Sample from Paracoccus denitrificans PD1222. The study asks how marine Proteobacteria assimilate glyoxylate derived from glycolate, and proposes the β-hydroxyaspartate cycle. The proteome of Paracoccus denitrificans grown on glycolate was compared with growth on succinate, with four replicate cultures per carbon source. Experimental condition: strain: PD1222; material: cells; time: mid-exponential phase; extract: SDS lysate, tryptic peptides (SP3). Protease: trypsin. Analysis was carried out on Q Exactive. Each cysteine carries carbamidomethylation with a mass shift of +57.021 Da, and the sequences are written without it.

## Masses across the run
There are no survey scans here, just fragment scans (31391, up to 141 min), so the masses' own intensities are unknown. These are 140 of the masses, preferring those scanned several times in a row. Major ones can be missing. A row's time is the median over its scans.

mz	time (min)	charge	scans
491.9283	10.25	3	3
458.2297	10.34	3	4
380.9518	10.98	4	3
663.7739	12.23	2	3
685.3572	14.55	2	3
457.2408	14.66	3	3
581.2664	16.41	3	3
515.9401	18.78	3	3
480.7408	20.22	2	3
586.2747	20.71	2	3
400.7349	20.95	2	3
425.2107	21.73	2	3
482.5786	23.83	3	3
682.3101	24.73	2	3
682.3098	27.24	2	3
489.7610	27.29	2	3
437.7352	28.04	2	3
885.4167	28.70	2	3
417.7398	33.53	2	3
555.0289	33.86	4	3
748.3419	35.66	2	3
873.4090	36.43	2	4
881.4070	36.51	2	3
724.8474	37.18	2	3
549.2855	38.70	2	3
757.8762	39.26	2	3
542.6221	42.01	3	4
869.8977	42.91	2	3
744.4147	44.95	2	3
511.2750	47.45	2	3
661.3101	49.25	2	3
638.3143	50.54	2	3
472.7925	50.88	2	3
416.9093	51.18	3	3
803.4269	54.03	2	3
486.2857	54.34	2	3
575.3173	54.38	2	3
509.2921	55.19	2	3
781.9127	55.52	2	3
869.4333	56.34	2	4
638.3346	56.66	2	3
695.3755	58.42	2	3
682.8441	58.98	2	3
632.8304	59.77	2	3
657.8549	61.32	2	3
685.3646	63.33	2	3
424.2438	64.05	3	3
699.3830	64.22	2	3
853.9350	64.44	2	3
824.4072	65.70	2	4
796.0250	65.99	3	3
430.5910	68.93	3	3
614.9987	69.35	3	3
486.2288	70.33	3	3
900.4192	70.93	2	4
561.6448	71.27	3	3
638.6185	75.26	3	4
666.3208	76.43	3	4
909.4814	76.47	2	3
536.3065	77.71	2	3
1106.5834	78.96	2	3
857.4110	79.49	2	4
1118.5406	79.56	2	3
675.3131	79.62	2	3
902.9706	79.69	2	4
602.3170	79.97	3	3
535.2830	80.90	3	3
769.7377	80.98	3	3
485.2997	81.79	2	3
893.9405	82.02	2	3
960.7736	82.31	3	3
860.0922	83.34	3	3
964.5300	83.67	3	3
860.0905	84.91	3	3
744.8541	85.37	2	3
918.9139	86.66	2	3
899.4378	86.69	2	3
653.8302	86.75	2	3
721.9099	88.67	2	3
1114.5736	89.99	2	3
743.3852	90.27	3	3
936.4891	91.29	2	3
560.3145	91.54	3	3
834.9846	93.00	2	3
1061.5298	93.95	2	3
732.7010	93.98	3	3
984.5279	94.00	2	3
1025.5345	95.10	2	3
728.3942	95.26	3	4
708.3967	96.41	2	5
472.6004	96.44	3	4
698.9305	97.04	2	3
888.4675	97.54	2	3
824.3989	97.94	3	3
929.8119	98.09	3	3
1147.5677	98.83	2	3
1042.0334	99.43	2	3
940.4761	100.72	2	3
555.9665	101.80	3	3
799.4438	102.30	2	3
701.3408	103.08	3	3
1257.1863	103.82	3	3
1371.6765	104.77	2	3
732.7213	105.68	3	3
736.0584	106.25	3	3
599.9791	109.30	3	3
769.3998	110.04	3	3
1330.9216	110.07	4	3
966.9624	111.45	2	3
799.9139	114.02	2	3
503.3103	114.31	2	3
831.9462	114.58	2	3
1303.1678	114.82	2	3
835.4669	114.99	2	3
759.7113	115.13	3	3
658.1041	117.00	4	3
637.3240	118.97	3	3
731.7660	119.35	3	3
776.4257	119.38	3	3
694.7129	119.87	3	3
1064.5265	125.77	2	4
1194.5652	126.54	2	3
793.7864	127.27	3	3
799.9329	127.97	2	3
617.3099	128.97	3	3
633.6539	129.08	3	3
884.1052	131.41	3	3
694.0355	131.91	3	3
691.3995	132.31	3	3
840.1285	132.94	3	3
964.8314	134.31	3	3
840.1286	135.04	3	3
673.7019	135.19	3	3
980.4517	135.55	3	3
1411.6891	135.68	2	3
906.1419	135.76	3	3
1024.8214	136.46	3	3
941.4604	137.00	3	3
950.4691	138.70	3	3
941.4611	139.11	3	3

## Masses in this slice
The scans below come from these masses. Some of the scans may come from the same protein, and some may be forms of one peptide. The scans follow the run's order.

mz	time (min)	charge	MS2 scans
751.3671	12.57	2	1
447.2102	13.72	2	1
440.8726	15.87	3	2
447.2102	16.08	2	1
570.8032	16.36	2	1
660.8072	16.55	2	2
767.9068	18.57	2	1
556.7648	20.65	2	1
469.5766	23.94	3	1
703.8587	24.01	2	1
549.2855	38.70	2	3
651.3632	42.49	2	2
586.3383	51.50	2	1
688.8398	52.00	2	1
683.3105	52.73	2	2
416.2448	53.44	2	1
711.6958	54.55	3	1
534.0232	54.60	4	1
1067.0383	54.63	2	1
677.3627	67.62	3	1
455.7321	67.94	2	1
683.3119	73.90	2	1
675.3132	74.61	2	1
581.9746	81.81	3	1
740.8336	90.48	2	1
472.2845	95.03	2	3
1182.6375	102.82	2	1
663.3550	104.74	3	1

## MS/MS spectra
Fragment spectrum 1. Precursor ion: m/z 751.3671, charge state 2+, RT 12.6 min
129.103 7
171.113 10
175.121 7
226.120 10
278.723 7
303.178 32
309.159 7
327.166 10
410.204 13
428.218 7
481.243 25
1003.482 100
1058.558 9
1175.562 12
Rank 1: TPQTAPGATTASDQR
ID confidence: high
Source protein: D-galactarate dehydratase (Pden_2255, A1B4A3)
Identified fragments: 175.12 is y1 +R, 303.18 is y2 +Q, 1003.48 is y10, 1175.56 is y12 +TA, 327.17 is b3 +TPQ, 428.22 is b4 +T, 309.16 is b3-H2O, 410.20 is b4-H2O, 481.24 is b5-H2O, 171.11 is a2, 226.12 is int PQ

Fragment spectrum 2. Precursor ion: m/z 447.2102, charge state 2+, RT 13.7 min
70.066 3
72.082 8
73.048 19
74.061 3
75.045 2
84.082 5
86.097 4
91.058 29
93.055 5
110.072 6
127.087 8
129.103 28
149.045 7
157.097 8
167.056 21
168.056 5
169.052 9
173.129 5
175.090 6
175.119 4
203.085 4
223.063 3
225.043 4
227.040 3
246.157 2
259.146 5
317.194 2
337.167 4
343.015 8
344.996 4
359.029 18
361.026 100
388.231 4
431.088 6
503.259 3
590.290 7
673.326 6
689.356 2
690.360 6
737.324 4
Rank 1: GVM[Oxidation]SDAAAR
ID confidence: very high
Source protein: Small ribosomal subunit protein uS8 (rpsH, A1B041)
Identified fragments: 175.12 is y1 +R, 246.16 is y2 +A, 317.19 is y3 +A, 388.23 is y4 +A, 503.26 is y5 +D, 590.29 is y6 +S, 737.32 is y7 +M[Oxidation], 157.10 is b2 +GV, 673.33 is y7-CH4SO, 129.10 is a2, 72.08 is immonium V

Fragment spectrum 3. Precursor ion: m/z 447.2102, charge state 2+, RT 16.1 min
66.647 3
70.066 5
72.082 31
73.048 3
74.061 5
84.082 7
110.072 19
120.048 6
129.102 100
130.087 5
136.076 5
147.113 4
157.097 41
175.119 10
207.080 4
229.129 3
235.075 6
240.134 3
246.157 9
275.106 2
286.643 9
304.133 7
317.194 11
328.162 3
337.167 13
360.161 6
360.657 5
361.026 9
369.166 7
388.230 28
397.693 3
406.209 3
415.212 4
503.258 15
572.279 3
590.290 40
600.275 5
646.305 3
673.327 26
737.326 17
The same precursor as scan 2, but 2 min later. The peaks in common include scan 2's b2, y1, y2, y3, y4, y5, y6 and y7.
Rank 1: GVM[Oxidation]SDAAAR
ID confidence: very high
Source protein: Small ribosomal subunit protein uS8 (rpsH, A1B041)
Identified fragments: 175.12 is y1 +R, 246.16 is y2 +A, 317.19 is y3 +A, 388.23 is y4 +A, 503.26 is y5 +D, 590.29 is y6 +S, 737.33 is y7 +M[Oxidation], 369.17 is y7^2+, 157.10 is b2 +GV, 304.13 is b3 +M[Oxidation], 229.13 is y2-NH3, 572.28 is y6-H2O, 286.64 is y6-H2O^2+, 673.33 is y7-CH4SO, 337.17 is y7-CH4SO^2+, 360.16 is y7-H2O^2+, 360.66 is y7-NH3^2+, 240.13 is b3-CH4SO, 129.10 is a2, 415.21 is precursor-CH4SO^2+, 207.08 is int M[Oxidation]S-CO, 235.08 is int M[Oxidation]S, 72.08 is immonium V

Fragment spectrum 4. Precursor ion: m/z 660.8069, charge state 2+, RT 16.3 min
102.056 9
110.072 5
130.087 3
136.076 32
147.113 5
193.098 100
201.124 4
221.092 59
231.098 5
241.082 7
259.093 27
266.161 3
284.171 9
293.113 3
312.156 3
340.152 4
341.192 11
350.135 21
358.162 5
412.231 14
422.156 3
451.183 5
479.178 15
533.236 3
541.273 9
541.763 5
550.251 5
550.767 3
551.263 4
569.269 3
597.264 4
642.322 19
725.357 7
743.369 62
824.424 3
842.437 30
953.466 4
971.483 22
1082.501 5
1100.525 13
Rank 1: GYEEVTTEAGHK
ID confidence: very high
Source protein: Small ribosomal subunit protein uS8 (rpsH, A1B041)
Identified fragments: 147.11 is y1 +K, 284.17 is y2 +H, 341.19 is y3 +G, 412.23 is y4 +A, 541.27 is y5 +E, 642.32 is y6 +T, 743.37 is y7 +T, 842.44 is y8 +V, 971.48 is y9 +E, 1100.53 is y10 +E, 550.77 is y10^2+, 221.09 is b2 +GY, 350.14 is b3 +E, 479.18 is b4 +E, 130.09 is y1-NH3, 266.16 is y2-H2O, 725.36 is y7-H2O, 824.42 is y8-H2O, 953.47 is y9-H2O, 541.76 is y10-H2O^2+, 193.10 is a2, 451.18 is a4, 201.12 is int VT, 231.10 is int TE, 241.08 is int EE-H2O, 259.09 is int EE, 293.11 is int YE, 340.15 is int EEV-H2O, 358.16 is int EEV, 422.16 is int YEE, 102.06 is immonium E, 110.07 is immonium H, 136.08 is immonium Y

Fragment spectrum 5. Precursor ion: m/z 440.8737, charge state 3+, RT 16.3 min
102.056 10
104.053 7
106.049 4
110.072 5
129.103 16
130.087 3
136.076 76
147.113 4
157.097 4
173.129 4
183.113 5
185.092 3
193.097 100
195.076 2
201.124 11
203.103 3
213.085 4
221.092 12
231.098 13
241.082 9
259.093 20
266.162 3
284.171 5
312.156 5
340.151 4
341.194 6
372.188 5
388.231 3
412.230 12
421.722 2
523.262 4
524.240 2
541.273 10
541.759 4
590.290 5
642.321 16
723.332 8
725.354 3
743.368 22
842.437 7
Same neutral mass as scan 4, in a different charge state and at about the same time. Recurring here: scan 4's y1, y2, y3, y4, y5, y6, y7 and y8.
Rank 1: GYEEVTTEAGHK
ID confidence: very high
Source protein: Small ribosomal subunit protein uS8 (rpsH, A1B041)
Identified fragments: 147.11 is y1 +K, 284.17 is y2 +H, 341.19 is y3 +G, 412.23 is y4 +A, 541.27 is y5 +E, 642.32 is y6 +T, 743.37 is y7 +T, 372.19 is y7^2+, 842.44 is y8 +V, 421.72 is y8^2+, 221.09 is b2 +GY, 129.10 is y1-H2O, 130.09 is y1-NH3, 266.16 is y2-H2O, 523.26 is y5-H2O, 725.35 is y7-H2O, 541.76 is y10-H2O^2+, 193.10 is a2, 173.13 is int VT-CO, 183.11 is int VT-H2O, 185.09 is int TT-H2O, 201.12 is int VT, 203.10 is int TT, 213.09 is int TE-H2O, 231.10 is int TE, 241.08 is int EE-H2O, 259.09 is int EE, 102.06 is immonium E, 110.07 is immonium H, 136.08 is immonium Y

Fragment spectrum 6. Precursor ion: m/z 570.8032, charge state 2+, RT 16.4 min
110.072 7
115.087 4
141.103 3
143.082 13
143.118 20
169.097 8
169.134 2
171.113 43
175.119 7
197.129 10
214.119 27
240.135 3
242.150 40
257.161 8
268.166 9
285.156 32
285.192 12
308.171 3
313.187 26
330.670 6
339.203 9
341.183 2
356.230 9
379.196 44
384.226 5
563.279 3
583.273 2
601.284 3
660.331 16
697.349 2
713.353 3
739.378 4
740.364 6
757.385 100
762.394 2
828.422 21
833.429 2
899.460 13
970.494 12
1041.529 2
Rank 1: VAAAAPPTTGER
ID confidence: very high
Source protein: D-galactarate dehydratase (Pden_2255, A1B4A3)
Identified fragments: 175.12 is y1 +R, 563.28 is y5, 660.33 is y6 +P, 330.67 is y6^2+, 757.39 is y7 +P, 379.20 is y7^2+, 828.42 is y8 +A, 899.46 is y9 +A, 970.49 is y10 +A, 1041.53 is y11 +A, 171.11 is b2 +VA, 242.15 is b3 +A, 313.19 is b4 +A, 384.23 is b5 +A, 739.38 is y7-H2O, 740.36 is y7-NH3, 143.12 is a2, 285.19 is a4, 356.23 is a5, 115.09 is int AA-CO, 141.10 is int AP-CO, 143.08 is int AA, 169.10 is int AP, 214.12 is int AAA, 240.14 is int AAP, 285.16 is int AAAA, 583.27 is int PPTTGE

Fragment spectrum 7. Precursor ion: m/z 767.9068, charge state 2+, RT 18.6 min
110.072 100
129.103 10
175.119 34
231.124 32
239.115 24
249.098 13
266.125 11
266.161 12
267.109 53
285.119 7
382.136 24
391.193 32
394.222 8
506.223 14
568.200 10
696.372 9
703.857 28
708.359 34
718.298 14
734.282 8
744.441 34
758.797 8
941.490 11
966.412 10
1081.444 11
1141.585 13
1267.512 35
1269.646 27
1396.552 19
Rank 1: KHQSLSSAIEAAHR
ID confidence: high
Source protein: DUF465 domain-containing protein (Pden_2028, A1B3M6)
Identified fragments: 175.12 is y1 +R, 696.37 is y6, 941.49 is y9 +SSA, 1141.59 is y11 +SL, 1269.65 is y12 +Q, 703.86 is y13^2+ +H, 266.16 is b2 +KH, 394.22 is b3 +Q, 110.07 is immonium H
Probably co-isolated: HEDADFTPDDSER (2+), giving 267.11 is b2, 382.14 is b3, 391.19 is y3, 506.22 is y4, 568.20 is b5, 718.30 is y6, 966.41 is y8, 1081.44 is y9, 1267.51 is y11, 1396.55 is y12

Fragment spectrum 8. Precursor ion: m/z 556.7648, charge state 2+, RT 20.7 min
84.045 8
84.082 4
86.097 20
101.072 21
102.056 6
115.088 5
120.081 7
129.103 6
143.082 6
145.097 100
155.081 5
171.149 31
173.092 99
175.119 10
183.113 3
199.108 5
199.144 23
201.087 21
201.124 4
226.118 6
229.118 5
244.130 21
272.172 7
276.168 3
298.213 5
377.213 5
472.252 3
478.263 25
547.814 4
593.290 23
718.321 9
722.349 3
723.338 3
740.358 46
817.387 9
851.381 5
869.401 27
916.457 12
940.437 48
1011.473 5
Rank 1: TAAEFDTTTR
ID confidence: very high
Source protein: D-galactarate dehydratase (Pden_2255, A1B4A3)
Identified fragments: 175.12 is y1 +R, 276.17 is y2 +T, 377.21 is y3 +T, 478.26 is y4 +T, 593.29 is y5 +D, 740.36 is y6 +F, 869.40 is y7 +E, 940.44 is y8 +A, 1011.47 is y9 +A, 173.09 is b2 +TA, 244.13 is b3 +A, 722.35 is y6-H2O, 723.34 is y6-NH3, 155.08 is b2-H2O, 226.12 is b3-H2O, 145.10 is a2, 115.09 is int AA-CO, 143.08 is int AA, 201.09 is int AE, 84.05 is immonium E-H2O, 102.06 is immonium E, 120.08 is immonium F

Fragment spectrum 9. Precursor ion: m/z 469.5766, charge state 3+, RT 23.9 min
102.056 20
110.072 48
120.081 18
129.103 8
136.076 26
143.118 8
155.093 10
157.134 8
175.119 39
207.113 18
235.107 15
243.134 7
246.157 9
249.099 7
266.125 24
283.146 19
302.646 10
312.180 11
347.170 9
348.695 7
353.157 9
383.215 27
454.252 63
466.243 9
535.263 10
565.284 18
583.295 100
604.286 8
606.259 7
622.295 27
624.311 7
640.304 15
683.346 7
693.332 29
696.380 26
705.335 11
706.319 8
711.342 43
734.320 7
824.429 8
Against scan 7, the neutral mass is about 128.09 Da lighter. The peaks in common include that scan's y1 and y6. Shifted by that mass: that scan's b3 to 266.13 (b2 here).
Rank 1: HQSLSSAIEAAHR
ID confidence: very high
Source protein: DUF465 domain-containing protein (Pden_2028, A1B3M6)
Identified fragments: 175.12 is y1 +R, 312.18 is y2 +H, 383.22 is y3 +A, 454.25 is y4 +A, 583.30 is y5 +E, 696.38 is y6 +I, 348.70 is y6^2+, 266.13 is b2 +HQ, 353.16 is b3 +S, 466.24 is b4 +L, 640.30 is b6 +SS, 711.34 is b7 +A, 824.43 is b8 +I, 565.28 is y5-H2O, 283.15 is y5-H2O^2+, 249.10 is b2-NH3, 535.26 is b5-H2O, 622.30 is b6-H2O, 693.33 is b7-H2O, 347.17 is b7-H2O^2+, 683.35 is a7, 243.13 is int IE, 102.06 is immonium E, 110.07 is immonium H

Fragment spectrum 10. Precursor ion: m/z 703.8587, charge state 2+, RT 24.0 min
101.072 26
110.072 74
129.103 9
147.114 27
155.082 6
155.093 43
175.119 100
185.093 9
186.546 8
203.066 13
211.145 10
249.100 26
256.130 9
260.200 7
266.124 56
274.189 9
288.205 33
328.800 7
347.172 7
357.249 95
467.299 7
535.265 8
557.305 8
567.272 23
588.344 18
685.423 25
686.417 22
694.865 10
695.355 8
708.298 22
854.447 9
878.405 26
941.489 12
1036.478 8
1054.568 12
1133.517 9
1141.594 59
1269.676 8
Compared with scan 7, this peptide measures about 128.10 Da lighter. Recurring here: that scan's y1, y9 and y11. Moved by the same mass: scan 7's b3 to 266.12 (b2 here).
Rank 1: HQSLSSAIEAAHR
ID confidence: very high
Source protein: DUF465 domain-containing protein (Pden_2028, A1B3M6)
Identified fragments: 175.12 is y1 +R, 854.45 is y8, 941.49 is y9 +S, 1054.57 is y10 +L, 1141.59 is y11 +S, 1269.68 is y12 +Q, 266.12 is b2 +HQ, 249.10 is b2-NH3, 535.27 is b5-H2O, 347.17 is b7-H2O^2+, 694.87 is precursor-H2O^2+, 695.36 is precursor-NH3^2+, 101.07 is immonium Q, 110.07 is immonium H

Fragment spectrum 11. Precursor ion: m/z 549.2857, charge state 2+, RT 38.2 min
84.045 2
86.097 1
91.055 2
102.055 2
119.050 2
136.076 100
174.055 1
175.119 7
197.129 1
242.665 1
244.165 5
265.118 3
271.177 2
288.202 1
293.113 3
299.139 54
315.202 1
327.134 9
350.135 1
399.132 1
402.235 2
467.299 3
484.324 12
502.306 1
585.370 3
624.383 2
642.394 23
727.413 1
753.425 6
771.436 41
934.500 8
Rank 1: YYEGTPVIR
ID confidence: very high
Source protein: Small ribosomal subunit protein uS8 (rpsH, A1B041)
Identified fragments: 175.12 is y1 +R, 288.20 is y2 +I, 484.32 is y4 +PV, 242.67 is y4^2+, 585.37 is y5 +T, 642.39 is y6 +G, 771.44 is y7 +E, 934.50 is y8 +Y, 327.13 is b2 +YY, 271.18 is y2-NH3, 467.30 is y4-NH3, 624.38 is y6-H2O, 753.43 is y7-H2O, 299.14 is a2, 197.13 is int PV, 265.12 is int YE-CO, 293.11 is int YE, 350.14 is int YEG, 84.05 is immonium E-H2O, 86.10 is immonium L/I, 102.06 is immonium E, 136.08 is immonium Y

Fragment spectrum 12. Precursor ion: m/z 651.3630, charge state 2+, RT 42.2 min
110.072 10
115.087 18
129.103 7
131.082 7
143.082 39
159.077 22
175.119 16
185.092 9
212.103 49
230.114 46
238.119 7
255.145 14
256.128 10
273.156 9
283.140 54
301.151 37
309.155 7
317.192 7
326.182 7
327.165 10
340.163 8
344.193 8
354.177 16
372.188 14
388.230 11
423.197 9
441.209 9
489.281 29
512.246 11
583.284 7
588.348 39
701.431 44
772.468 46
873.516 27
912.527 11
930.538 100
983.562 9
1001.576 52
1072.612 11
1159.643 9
Rank 1: AASAAGTALVTAAAR
ID confidence: very high
Source protein: D-galactarate dehydratase (Pden_2255, A1B4A3)
Identified fragments: 175.12 is y1 +R, 317.19 is y3 +AA, 388.23 is y4 +A, 489.28 is y5 +T, 588.35 is y6 +V, 701.43 is y7 +L, 772.47 is y8 +A, 873.52 is y9 +T, 930.54 is y10 +G, 1001.58 is y11 +A, 1072.61 is y12 +A, 1159.64 is y13 +S, 143.08 is b2 +AA, 230.11 is b3 +S, 301.15 is b4 +A, 372.19 is b5 +A, 912.53 is y10-H2O, 983.56 is y11-H2O, 212.10 is b3-H2O, 283.14 is b4-H2O, 354.18 is b5-H2O, 512.25 is b7-H2O, 583.28 is b8-H2O, 115.09 is a2, 273.16 is a4, 344.19 is a5, 131.08 is int AS-CO, 159.08 is int AS

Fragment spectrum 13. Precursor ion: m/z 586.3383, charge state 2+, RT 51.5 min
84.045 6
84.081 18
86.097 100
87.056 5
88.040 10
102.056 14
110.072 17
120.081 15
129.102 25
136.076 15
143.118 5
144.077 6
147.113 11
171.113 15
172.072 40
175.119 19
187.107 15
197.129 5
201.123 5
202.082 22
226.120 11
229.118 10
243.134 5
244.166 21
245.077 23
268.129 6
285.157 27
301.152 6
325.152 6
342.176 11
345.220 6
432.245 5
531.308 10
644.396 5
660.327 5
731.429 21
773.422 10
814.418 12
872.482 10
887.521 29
Rank 1: NGLGVSIVSTPK
ID confidence: very high
Source protein: Small ribosomal subunit protein uS8 (rpsH, A1B041)
Identified fragments: 147.11 is y1 +K, 244.17 is y2 +P, 345.22 is y3 +T, 432.25 is y4 +S, 531.31 is y5 +V, 644.40 is y6 +I, 731.43 is y7 +S, 887.52 is y9 +GV, 172.07 is b2 +NG, 285.16 is b3 +L, 342.18 is b4 +G, 129.10 is y1-H2O, 268.13 is b3-NH3, 325.15 is b4-NH3, 87.06 is a1, 144.08 is a2, 143.12 is int GL-CO, 171.11 is int GL, 187.11 is int VS, 201.12 is int SI, 84.08 is immonium K-NH3, 86.10 is immonium L/I

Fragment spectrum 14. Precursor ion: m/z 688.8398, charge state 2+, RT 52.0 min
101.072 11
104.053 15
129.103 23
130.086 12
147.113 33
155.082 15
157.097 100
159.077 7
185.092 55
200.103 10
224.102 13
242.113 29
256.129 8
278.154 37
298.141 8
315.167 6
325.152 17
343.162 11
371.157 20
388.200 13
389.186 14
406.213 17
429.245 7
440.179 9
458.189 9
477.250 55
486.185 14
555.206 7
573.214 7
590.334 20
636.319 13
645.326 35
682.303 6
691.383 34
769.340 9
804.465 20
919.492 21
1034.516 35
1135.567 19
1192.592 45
Rank 1: SPGTDDLTIAQMK
ID confidence: very high
Source protein: DUF465 domain-containing protein (Pden_2028, A1B3M6)
Identified fragments: 147.11 is y1 +K, 278.15 is y2 +M, 406.21 is y3 +Q, 477.25 is y4 +A, 590.33 is y5 +I, 691.38 is y6 +T, 804.47 is y7 +L, 919.49 is y8 +D, 1034.52 is y9 +D, 1135.57 is y10 +T, 1192.59 is y11 +G, 645.33 is y12^2+ +P, 185.09 is b2 +SP, 242.11 is b3 +G, 343.16 is b4 +T, 458.19 is b5 +D, 573.21 is b6 +D, 129.10 is y1-H2O, 130.09 is y1-NH3, 388.20 is y3-H2O, 389.19 is y3-NH3, 636.32 is y12-H2O^2+, 224.10 is b3-H2O, 325.15 is b4-H2O, 440.18 is b5-H2O, 555.21 is b6-H2O, 769.34 is b8-H2O, 157.10 is a2, 315.17 is a4, 155.08 is int PG, 159.08 is int GT, 200.10 is int AQ, 256.13 is int PGT, 371.16 is int PGTD, 486.19 is int PGTDD, 101.07 is immonium Q, 104.05 is immonium M

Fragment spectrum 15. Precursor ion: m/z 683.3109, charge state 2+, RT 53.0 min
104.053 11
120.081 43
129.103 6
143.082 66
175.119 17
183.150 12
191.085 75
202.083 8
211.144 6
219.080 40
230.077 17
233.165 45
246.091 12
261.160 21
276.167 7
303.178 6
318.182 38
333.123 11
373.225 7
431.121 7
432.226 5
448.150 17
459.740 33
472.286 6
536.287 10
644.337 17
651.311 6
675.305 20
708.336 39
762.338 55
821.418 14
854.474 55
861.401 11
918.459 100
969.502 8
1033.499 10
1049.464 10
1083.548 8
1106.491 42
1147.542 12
Rank 1: SMNDPLGDM[Oxidation]LTR
ID confidence: very high
Source protein: Small ribosomal subunit protein uS8 (rpsH, A1B041)
Identified fragments: 175.12 is y1 +R, 276.17 is y2 +T, 536.29 is y4 +M[Oxidation]L, 651.31 is y5 +D, 708.34 is y6 +G, 821.42 is y7 +L, 459.74 is y8^2+ +P, 1033.50 is y9 +D, 1147.54 is y10 +N, 219.08 is b2 +SM, 333.12 is b3 +N, 448.15 is b4 +D, 472.29 is y4-CH4SO, 644.34 is y6-CH4SO, 854.47 is y8-CH4SO, 969.50 is y9-CH4SO, 1083.55 is y10-CH4SO, 431.12 is b4-NH3, 191.09 is a2, 183.15 is int PL-CO, 202.08 is int ND-CO, 211.14 is int PL, 230.08 is int ND, 246.09 is int MN, 104.05 is immonium M
Probably co-isolated: FLGMGVSGGEEGAR (2+), giving 261.16 is b2, 303.18 is y3, 318.18 is b3, 675.31 is y7, 762.34 is y8, 861.40 is y9, 1049.46 is y11, 1106.49 is y12

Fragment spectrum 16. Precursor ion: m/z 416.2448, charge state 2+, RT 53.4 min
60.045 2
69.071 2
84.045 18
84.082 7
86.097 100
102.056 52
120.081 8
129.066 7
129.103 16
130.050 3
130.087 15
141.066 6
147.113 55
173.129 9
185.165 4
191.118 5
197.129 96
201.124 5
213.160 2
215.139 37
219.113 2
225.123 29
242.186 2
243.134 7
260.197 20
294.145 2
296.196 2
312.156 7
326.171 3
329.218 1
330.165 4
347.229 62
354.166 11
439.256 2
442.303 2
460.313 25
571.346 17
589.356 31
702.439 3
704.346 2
Rank 1: ELEISLK
ID confidence: very high
Source protein: Small ribosomal subunit protein uS8 (rpsH, A1B041)
Identified fragments: 147.11 is y1 +K, 260.20 is y2 +L, 347.23 is y3 +S, 460.31 is y4 +I, 589.36 is y5 +E, 702.44 is y6 +L, 243.13 is b2 +EL, 129.10 is y1-H2O, 130.09 is y1-NH3, 242.19 is y2-H2O, 329.22 is y3-H2O, 442.30 is y4-H2O, 571.35 is y5-H2O, 225.12 is b2-H2O, 354.17 is b3-H2O, 102.06 is a1, 215.14 is a2, 173.13 is int IS-CO, 201.12 is int IS, 312.16 is int EIS-H2O, 330.17 is int EIS, 60.05 is immonium S, 84.05 is immonium E-H2O, 84.08 is immonium K-NH3, 86.10 is immonium L/I

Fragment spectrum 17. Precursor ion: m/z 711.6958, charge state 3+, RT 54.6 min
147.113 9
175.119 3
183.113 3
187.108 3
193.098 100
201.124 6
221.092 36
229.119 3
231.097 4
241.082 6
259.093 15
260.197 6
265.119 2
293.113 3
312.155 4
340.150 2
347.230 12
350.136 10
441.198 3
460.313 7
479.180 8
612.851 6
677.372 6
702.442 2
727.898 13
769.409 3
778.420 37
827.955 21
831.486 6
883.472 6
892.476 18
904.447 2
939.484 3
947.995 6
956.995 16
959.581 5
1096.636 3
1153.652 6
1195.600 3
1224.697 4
Against scan 5, the neutral mass is about 812.47 Da heavier. Recurring here: that scan's b2 and y1. Shifted by that mass, divided by the ion's charge: scan 5's y2 to 1096.64 (y9 here), y3 to 1153.65 (y10 here), y4 to 1224.70 (y11 here), y7^2+ to 778.42 (y14^2+ here), y8^2+ to 827.96 (y15^2+ here).
Rank 1: GYEEVTTEAGHKELEISLK
ID confidence: very high
Source protein: Small ribosomal subunit protein uS8 (rpsH, A1B041)
Identified fragments: 147.11 is y1 +K, 260.20 is y2 +L, 347.23 is y3 +S, 460.31 is y4 +I, 702.44 is y6 +LE, 831.49 is y7 +E, 959.58 is y8 +K, 1096.64 is y9 +H, 1153.65 is y10 +G, 1224.70 is y11 +A, 612.85 is y11^2+, 677.37 is y12^2+ +E, 727.90 is y13^2+ +T, 778.42 is y14^2+ +T, 827.96 is y15^2+ +V, 892.48 is y16^2+ +E, 957.00 is y17^2+ +E, 221.09 is b2 +GY, 350.14 is b3 +E, 479.18 is b4 +E, 769.41 is y14-H2O^2+, 883.47 is y16-H2O^2+, 948.00 is y17-H2O^2+, 193.10 is a2, 183.11 is int VT-H2O, 201.12 is int VT, 229.12 is int EV, 231.10 is int TE, 241.08 is int EE-H2O, 259.09 is int EE, 265.12 is int YE-CO, 293.11 is int YE

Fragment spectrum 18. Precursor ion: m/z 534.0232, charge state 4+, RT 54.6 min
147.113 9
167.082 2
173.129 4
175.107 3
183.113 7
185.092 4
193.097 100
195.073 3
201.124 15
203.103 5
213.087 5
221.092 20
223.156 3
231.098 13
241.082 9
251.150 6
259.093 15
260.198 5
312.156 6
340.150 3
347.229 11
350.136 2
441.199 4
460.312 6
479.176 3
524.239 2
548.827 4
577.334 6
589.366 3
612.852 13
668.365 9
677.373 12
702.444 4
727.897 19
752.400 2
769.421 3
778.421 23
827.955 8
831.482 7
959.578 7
The same neutral mass as scan 17, at another charge and at about the same time. The peaks in common include scan 17's y6, y7, y8, y11^2+, y12^2+, y13^2+, y14^2+ and y15^2+.
Rank 1: GYEEVTTEAGHKELEISLK
ID confidence: very high
Source protein: Small ribosomal subunit protein uS8 (rpsH, A1B041)
Identified fragments: 147.11 is y1 +K, 260.20 is y2 +L, 347.23 is y3 +S, 460.31 is y4 +I, 702.44 is y6 +LE, 831.48 is y7 +E, 959.58 is y8 +K, 548.83 is y9^2+ +H, 577.33 is y10^2+ +G, 612.85 is y11^2+ +A, 677.37 is y12^2+ +E, 727.90 is y13^2+ +T, 778.42 is y14^2+ +T, 827.96 is y15^2+ +V, 221.09 is b2 +GY, 350.14 is b3 +E, 479.18 is b4 +E, 668.37 is y12-H2O^2+, 769.42 is y14-H2O^2+, 193.10 is a2, 173.13 is int VT-CO, 175.11 is int TT-CO, 183.11 is int VT-H2O, 185.09 is int TT-H2O, 201.12 is int VT, 203.10 is int TT, 213.09 is int TE-H2O, 231.10 is int TE, 241.08 is int EE-H2O, 259.09 is int EE

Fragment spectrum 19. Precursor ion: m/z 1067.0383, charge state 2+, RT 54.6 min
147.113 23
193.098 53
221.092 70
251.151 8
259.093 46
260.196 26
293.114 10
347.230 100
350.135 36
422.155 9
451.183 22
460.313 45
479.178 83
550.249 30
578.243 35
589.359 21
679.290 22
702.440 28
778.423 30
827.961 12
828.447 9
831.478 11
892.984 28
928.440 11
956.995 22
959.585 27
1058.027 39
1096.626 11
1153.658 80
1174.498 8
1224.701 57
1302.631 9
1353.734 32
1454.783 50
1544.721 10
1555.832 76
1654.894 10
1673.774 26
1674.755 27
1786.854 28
The same neutral mass as scan 18, at another charge and at about the same time. Recurring here: scan 18's y2, y3, y4, y6, y7, y8, y14^2+ and y15^2+.
Rank 1: GYEEVTTEAGHKELEISLK
ID confidence: very high
Source protein: Small ribosomal subunit protein uS8 (rpsH, A1B041)
Identified fragments: 147.11 is y1 +K, 260.20 is y2 +L, 347.23 is y3 +S, 460.31 is y4 +I, 589.36 is y5 +E, 702.44 is y6 +L, 831.48 is y7 +E, 959.59 is y8 +K, 1096.63 is y9 +H, 1153.66 is y10 +G, 1224.70 is y11 +A, 1353.73 is y12 +E, 1454.78 is y13 +T, 1555.83 is y14 +T, 778.42 is y14^2+, 1654.89 is y15 +V, 827.96 is y15^2+, 957.00 is y17^2+ +EE, 221.09 is b2 +GY, 350.14 is b3 +E, 479.18 is b4 +E, 578.24 is b5 +V, 679.29 is b6 +T, 1174.50 is b11, 1544.72 is b14 +KEL, 1673.77 is b15 +E, 1786.85 is b16 +I, 928.44 is b17-H2O^2+, 193.10 is a2, 451.18 is a4, 550.25 is a5, 1058.03 is precursor-H2O^2+, 259.09 is int EE, 293.11 is int YE, 422.16 is int YEE

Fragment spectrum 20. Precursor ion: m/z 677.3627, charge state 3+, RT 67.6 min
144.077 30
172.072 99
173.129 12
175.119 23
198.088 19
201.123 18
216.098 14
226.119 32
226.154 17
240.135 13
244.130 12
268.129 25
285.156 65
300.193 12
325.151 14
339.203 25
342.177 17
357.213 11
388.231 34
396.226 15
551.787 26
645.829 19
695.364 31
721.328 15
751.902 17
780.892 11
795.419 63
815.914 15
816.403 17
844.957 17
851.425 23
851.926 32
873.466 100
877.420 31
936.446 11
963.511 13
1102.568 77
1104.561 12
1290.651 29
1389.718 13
Compared with scan 13, this peptide measures about 858.40 Da heavier. Recurring here: that scan's b2, b3 and b4. Moved by the same mass: scan 13's y2 to 1102.57 (y11 here), y4 to 1290.65 (y13 here), y5 to 1389.72 (y14 here).
Rank 1: NGLGVSIVSTPKGVMSDAAAR
ID confidence: very high
Source protein: Small ribosomal subunit protein uS8 (rpsH, A1B041)
Identified fragments: 175.12 is y1 +R, 388.23 is y4 +AAA, 721.33 is y7 +MSD, 877.42 is y9 +GV, 1102.57 is y11 +PK, 551.79 is y11^2+, 1290.65 is y13 +ST, 645.83 is y13^2+, 1389.72 is y14 +V, 695.36 is y14^2+, 751.90 is y15^2+ +I, 795.42 is y16^2+ +S, 844.96 is y17^2+ +V, 873.47 is y18^2+ +G, 172.07 is b2 +NG, 285.16 is b3 +L, 342.18 is b4 +G, 268.13 is b3-NH3, 325.15 is b4-NH3, 144.08 is a2, 173.13 is int SI-CO, 201.12 is int SI, 226.12 is int GVS-H2O, 226.15 is int PK, 244.13 is int GVS, 300.19 is int VSI, 357.21 is int LGVS

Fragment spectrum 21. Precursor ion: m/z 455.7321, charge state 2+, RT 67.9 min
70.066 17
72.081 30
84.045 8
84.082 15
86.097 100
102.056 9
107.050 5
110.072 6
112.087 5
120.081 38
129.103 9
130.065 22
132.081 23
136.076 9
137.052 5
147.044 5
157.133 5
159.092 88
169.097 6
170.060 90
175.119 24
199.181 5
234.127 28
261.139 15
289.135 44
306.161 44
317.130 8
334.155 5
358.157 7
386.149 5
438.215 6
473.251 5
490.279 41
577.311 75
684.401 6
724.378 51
Rank 1: WFSPAFR
ID confidence: very high
Source protein: 3-oxoadipate enol-lactonase (Pden_3491, A1B7R7)
Identified fragments: 175.12 is y1 +R, 490.28 is y4 +PAF, 577.31 is y5 +S, 724.38 is y6 +F, 334.16 is b2 +WF, 473.25 is y4-NH3, 306.16 is a2, 169.10 is int PA, 70.07 is immonium P, 112.09 is immonium R-NH3, 120.08 is immonium F, 159.09 is immonium W

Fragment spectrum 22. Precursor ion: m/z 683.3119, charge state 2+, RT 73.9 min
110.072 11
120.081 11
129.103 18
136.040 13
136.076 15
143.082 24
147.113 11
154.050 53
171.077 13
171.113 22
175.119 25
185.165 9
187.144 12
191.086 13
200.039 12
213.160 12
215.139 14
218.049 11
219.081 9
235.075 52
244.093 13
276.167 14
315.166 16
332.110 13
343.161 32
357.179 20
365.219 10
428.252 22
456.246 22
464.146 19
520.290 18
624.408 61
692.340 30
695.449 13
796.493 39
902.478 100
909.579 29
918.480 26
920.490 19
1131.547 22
Rank 1: SM[Oxidation]NDPLGDMLTR
ID confidence: very high
Source protein: Small ribosomal subunit protein uS8 (rpsH, A1B041)
Identified fragments: 175.12 is y1 +R, 276.17 is y2 +T, 520.29 is y4 +ML, 692.34 is y6 +GD, 902.48 is y8 +PL, 1131.55 is y10 +ND, 235.08 is b2 +SM[Oxidation], 464.15 is b4 +ND, 171.08 is b2-CH4SO
Probably co-isolated: IGADVITAPPAVIK (2+), giving 147.11 is y1, 171.11 is b2, 357.18 is b4, 456.25 is b5, 624.41 is y6, 695.45 is y7, 796.49 is y8, 909.58 is y9

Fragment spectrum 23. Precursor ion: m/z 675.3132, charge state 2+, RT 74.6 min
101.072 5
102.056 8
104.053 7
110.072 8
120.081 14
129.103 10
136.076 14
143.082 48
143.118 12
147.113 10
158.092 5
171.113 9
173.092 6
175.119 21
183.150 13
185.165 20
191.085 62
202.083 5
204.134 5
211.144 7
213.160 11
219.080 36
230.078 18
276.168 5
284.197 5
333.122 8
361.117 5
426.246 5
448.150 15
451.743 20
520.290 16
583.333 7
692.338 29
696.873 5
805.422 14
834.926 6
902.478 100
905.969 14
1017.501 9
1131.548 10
Relative to scan 15, the neutral mass is about 16.00 Da lighter. Recurring here: scan 15's b2, b3, b4, y1 and y2. Moved by the same mass, divided by the ion's charge: scan 15's y4 to 520.29, y6 to 692.34, y7 to 805.42, y8^2+ to 451.74, y9 to 1017.50.
Rank 1: SMNDPLGDMLTR
ID confidence: very high
Source protein: Small ribosomal subunit protein uS8 (rpsH, A1B041)
Identified fragments: 175.12 is y1 +R, 276.17 is y2 +T, 520.29 is y4 +ML, 692.34 is y6 +GD, 805.42 is y7 +L, 902.48 is y8 +P, 451.74 is y8^2+, 1017.50 is y9 +D, 1131.55 is y10 +N, 219.08 is b2 +SM, 333.12 is b3 +N, 448.15 is b4 +D, 158.09 is y1-NH3, 191.09 is a2, 143.12 is int LG-CO, 171.11 is int LG, 183.15 is int PL-CO, 202.08 is int ND-CO, 211.14 is int PL, 230.08 is int ND, 361.12 is int MND, 104.05 is immonium M

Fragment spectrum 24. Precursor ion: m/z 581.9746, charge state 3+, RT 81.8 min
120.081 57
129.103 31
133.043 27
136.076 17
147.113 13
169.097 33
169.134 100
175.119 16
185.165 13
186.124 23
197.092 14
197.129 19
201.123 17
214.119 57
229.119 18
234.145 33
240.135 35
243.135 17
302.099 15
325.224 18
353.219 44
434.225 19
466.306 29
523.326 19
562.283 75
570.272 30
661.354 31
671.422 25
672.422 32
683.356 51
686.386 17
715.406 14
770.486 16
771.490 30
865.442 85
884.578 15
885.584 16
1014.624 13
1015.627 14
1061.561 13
Rank 1: PAAIIGCPVGFVGAAESK
ID confidence: high
Source protein: Precorrin-8X methylmutase (Pden_2534, A1B527)
Identified fragments: 147.11 is y1 +K, 234.15 is y2 +S, 434.23 is y4 +AE, 562.28 is y6 +GA, 661.35 is y7 +V, 865.44 is y9 +GF, 1061.56 is y11 +PV, 169.10 is b2 +PA, 240.14 is b3 +A, 353.22 is b4 +I, 466.31 is b5 +I, 523.33 is b6 +G, 683.36 is b7 +C, 129.10 is y1-H2O, 325.22 is a4, 169.13 is int PV-CO, 197.13 is int PV, 120.08 is immonium F, 133.04 is immonium C(cam)

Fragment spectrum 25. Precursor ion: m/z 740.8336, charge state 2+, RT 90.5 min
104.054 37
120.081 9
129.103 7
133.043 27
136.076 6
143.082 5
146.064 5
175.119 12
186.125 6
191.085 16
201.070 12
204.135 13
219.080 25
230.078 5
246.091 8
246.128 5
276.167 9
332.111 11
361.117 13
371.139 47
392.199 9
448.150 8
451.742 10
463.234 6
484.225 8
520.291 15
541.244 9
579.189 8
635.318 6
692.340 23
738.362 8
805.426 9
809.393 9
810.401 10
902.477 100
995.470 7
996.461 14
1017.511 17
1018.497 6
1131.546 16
Compared with scan 23, the neutral mass is about 131.04 Da heavier. Recurring here: scan 23's y2, y4, y6, y7, y8, y8^2+, y9 and y10. Moved by the same mass: that scan's b4 to 579.19 (b5 here).
Rank 1: MSMNDPLGDMLTR
ID confidence: very high
Source protein: Small ribosomal subunit protein uS8 (rpsH, A1B041)
Identified fragments: 175.12 is y1 +R, 276.17 is y2 +T, 520.29 is y4 +ML, 635.32 is y5 +D, 692.34 is y6 +G, 805.43 is y7 +L, 902.48 is y8 +P, 451.74 is y8^2+, 1017.51 is y9 +D, 1131.55 is y10 +N, 219.08 is b2 +MS, 579.19 is b5 +MND, 201.07 is b2-H2O, 332.11 is b3-H2O, 191.09 is a2, 230.08 is int ND, 246.09 is int MN, 361.12 is int MND, 448.15 is int SMND, 104.05 is immonium M

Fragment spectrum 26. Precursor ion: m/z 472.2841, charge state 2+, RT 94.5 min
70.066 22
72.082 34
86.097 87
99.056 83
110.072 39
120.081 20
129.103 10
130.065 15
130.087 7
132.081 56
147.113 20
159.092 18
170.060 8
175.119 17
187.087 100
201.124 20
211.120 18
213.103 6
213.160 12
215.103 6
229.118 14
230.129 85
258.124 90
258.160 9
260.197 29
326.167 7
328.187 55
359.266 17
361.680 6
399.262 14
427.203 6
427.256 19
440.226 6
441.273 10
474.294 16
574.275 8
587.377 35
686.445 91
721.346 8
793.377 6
Rank 1: AWVLDVLK
ID confidence: very high
Source protein: Small ribosomal subunit protein uS8 (rpsH, A1B041)
Identified fragments: 147.11 is y1 +K, 260.20 is y2 +L, 359.27 is y3 +V, 474.29 is y4 +D, 587.38 is y5 +L, 686.45 is y6 +V, 258.12 is b2 +AW, 129.10 is y1-H2O, 130.09 is y1-NH3, 230.13 is a2, 201.12 is int LD-CO, 213.16 is int VL, 215.10 is int DV, 229.12 is int LD, 328.19 is int VLD, 427.26 is int VLDV, 441.27 is int LDVL, 72.08 is immonium V, 86.10 is immonium L/I, 159.09 is immonium W

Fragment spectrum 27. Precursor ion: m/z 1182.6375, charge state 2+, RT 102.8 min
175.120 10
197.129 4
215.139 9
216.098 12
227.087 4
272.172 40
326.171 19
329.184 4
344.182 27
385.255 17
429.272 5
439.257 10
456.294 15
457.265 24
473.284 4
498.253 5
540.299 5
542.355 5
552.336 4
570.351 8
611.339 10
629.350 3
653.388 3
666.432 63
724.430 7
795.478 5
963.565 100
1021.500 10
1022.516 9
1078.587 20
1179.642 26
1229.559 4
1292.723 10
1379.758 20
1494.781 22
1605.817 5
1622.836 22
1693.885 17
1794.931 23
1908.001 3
Rank 1: LTELLTAQDSLTDPAEPIALPR
ID confidence: high
Identified fragments: 175.12 is y1 +R, 272.17 is y2 +P, 385.26 is y3 +L, 456.29 is y4 +A, 666.43 is y6 +PI, 795.48 is y7 +E, 963.57 is y9 +PA, 1078.59 is y10 +D, 1179.64 is y11 +T, 1292.72 is y12 +L, 1379.76 is y13 +S, 1494.78 is y14 +D, 1622.84 is y15 +Q, 1693.89 is y16 +A, 1794.93 is y17 +T, 1908.00 is y18 +L, 215.14 is b2 +LT, 344.18 is b3 +E, 457.27 is b4 +L, 570.35 is b5 +L, 1605.82 is y15-NH3, 197.13 is b2-H2O, 326.17 is b3-H2O, 439.26 is b4-H2O, 552.34 is b5-H2O, 653.39 is b6-H2O, 724.43 is b7-H2O, 429.27 is a4, 542.36 is a5

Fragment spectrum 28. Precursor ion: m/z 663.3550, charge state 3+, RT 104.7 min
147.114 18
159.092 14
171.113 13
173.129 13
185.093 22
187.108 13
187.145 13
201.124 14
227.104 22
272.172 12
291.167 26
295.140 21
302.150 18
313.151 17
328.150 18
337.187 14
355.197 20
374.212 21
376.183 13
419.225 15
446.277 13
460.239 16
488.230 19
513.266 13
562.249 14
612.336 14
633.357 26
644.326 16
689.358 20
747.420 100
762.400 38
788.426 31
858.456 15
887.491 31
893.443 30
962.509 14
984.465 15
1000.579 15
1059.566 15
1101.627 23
Rank 1: LGTTIASLGDPSQPGFWIK
ID confidence: high
Source protein: D-galactarate dehydratase (Pden_2255, A1B4A3)
Identified fragments: 147.11 is y1 +K, 446.28 is y3 +WI, 747.42 is y6 +PGF, 374.21 is y6^2+, 962.51 is y8 +SQ, 1059.57 is y9 +P, 171.11 is b2 +LG, 858.46 is y7-NH3, 355.20 is b4-H2O, 295.14 is int PSQ-H2O, 302.15 is int PGF, 313.15 is int PSQ, 488.23 is int PGFW, 159.09 is immonium W
Probably co-isolated: AAGAEIVGAEDLMETIQSGK (3+), giving 291.17 is y3, 419.23 is y4, 513.27 is b6, 612.34 is b7, 633.36 is y6, 762.40 is y7, 893.44 is y8, 984.47 is b11

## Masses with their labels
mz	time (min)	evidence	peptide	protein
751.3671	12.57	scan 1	TPQTAPGATTASDQR	D-galactarate dehydratase (A1B4A3)
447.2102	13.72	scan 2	GVM[Oxidation]SDAAAR	rpsH
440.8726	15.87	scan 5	GYEEVTTEAGHK	rpsH
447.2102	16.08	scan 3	GVM[Oxidation]SDAAAR	rpsH
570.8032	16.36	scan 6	VAAAAPPTTGER	D-galactarate dehydratase (A1B4A3)
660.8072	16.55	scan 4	GYEEVTTEAGHK	rpsH
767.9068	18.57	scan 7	KHQSLSSAIEAAHR	DUF465 domain-containing protein (A1B3M6)
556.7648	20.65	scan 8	TAAEFDTTTR	D-galactarate dehydratase (A1B4A3)
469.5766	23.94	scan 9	HQSLSSAIEAAHR	DUF465 domain-containing protein (A1B3M6)
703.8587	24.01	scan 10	HQSLSSAIEAAHR	DUF465 domain-containing protein (A1B3M6)
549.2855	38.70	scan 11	YYEGTPVIR	rpsH
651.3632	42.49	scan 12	AASAAGTALVTAAAR	D-galactarate dehydratase (A1B4A3)
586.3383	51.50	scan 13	NGLGVSIVSTPK	rpsH
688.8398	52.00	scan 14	SPGTDDLTIAQMK	DUF465 domain-containing protein (A1B3M6)
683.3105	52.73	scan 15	SMNDPLGDM[Oxidation]LTR	rpsH
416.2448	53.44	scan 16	ELEISLK	rpsH
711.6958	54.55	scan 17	GYEEVTTEAGHKELEISLK	rpsH
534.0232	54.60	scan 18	GYEEVTTEAGHKELEISLK	rpsH
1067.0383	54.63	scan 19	GYEEVTTEAGHKELEISLK	rpsH
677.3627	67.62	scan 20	NGLGVSIVSTPKGVMSDAAAR	rpsH
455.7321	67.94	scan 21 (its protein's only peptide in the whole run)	WFSPAFR	3-oxoadipate enol-lactonase (A1B7R7) (rests on one peptide)
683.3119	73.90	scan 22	SM[Oxidation]NDPLGDMLTR	rpsH
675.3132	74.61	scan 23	SMNDPLGDMLTR	rpsH
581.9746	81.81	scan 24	PAAIIGCPVGFVGAAESK	Precorrin-8X methylmutase (A1B527)
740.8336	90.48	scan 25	MSMNDPLGDMLTR	rpsH
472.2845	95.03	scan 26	AWVLDVLK	rpsH
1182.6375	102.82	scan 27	LTELLTAQDSLTDPAEPIALPR	-
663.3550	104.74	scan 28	LGTTIASLGDPSQPGFWIK	D-galactarate dehydratase (A1B4A3)

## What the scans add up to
- Scans 1, 6, 8, 12 and 28: 5 peptides of D-galactarate dehydratase (Pden_2255, A1B4A3). These scans cover residues 26-55, 62-71, 75-86 and 88-106 of its 167 residues.
- Scans 2, 3, 4, 5, 11, 13, 15, 16, 17, 18, 19, 20, 22, 23, 25 and 26: 10 peptides of Small ribosomal subunit protein uS8 (rpsH, A1B041). These scans cover residues 1-13, 34-41, 48-75 and 99-119 of its 132 residues.
- Scans 7, 9, 10 and 14: 3 peptides of DUF465 domain-containing protein (Pden_2028, A1B3M6). These scans cover residues 31-57 of its 72 residues.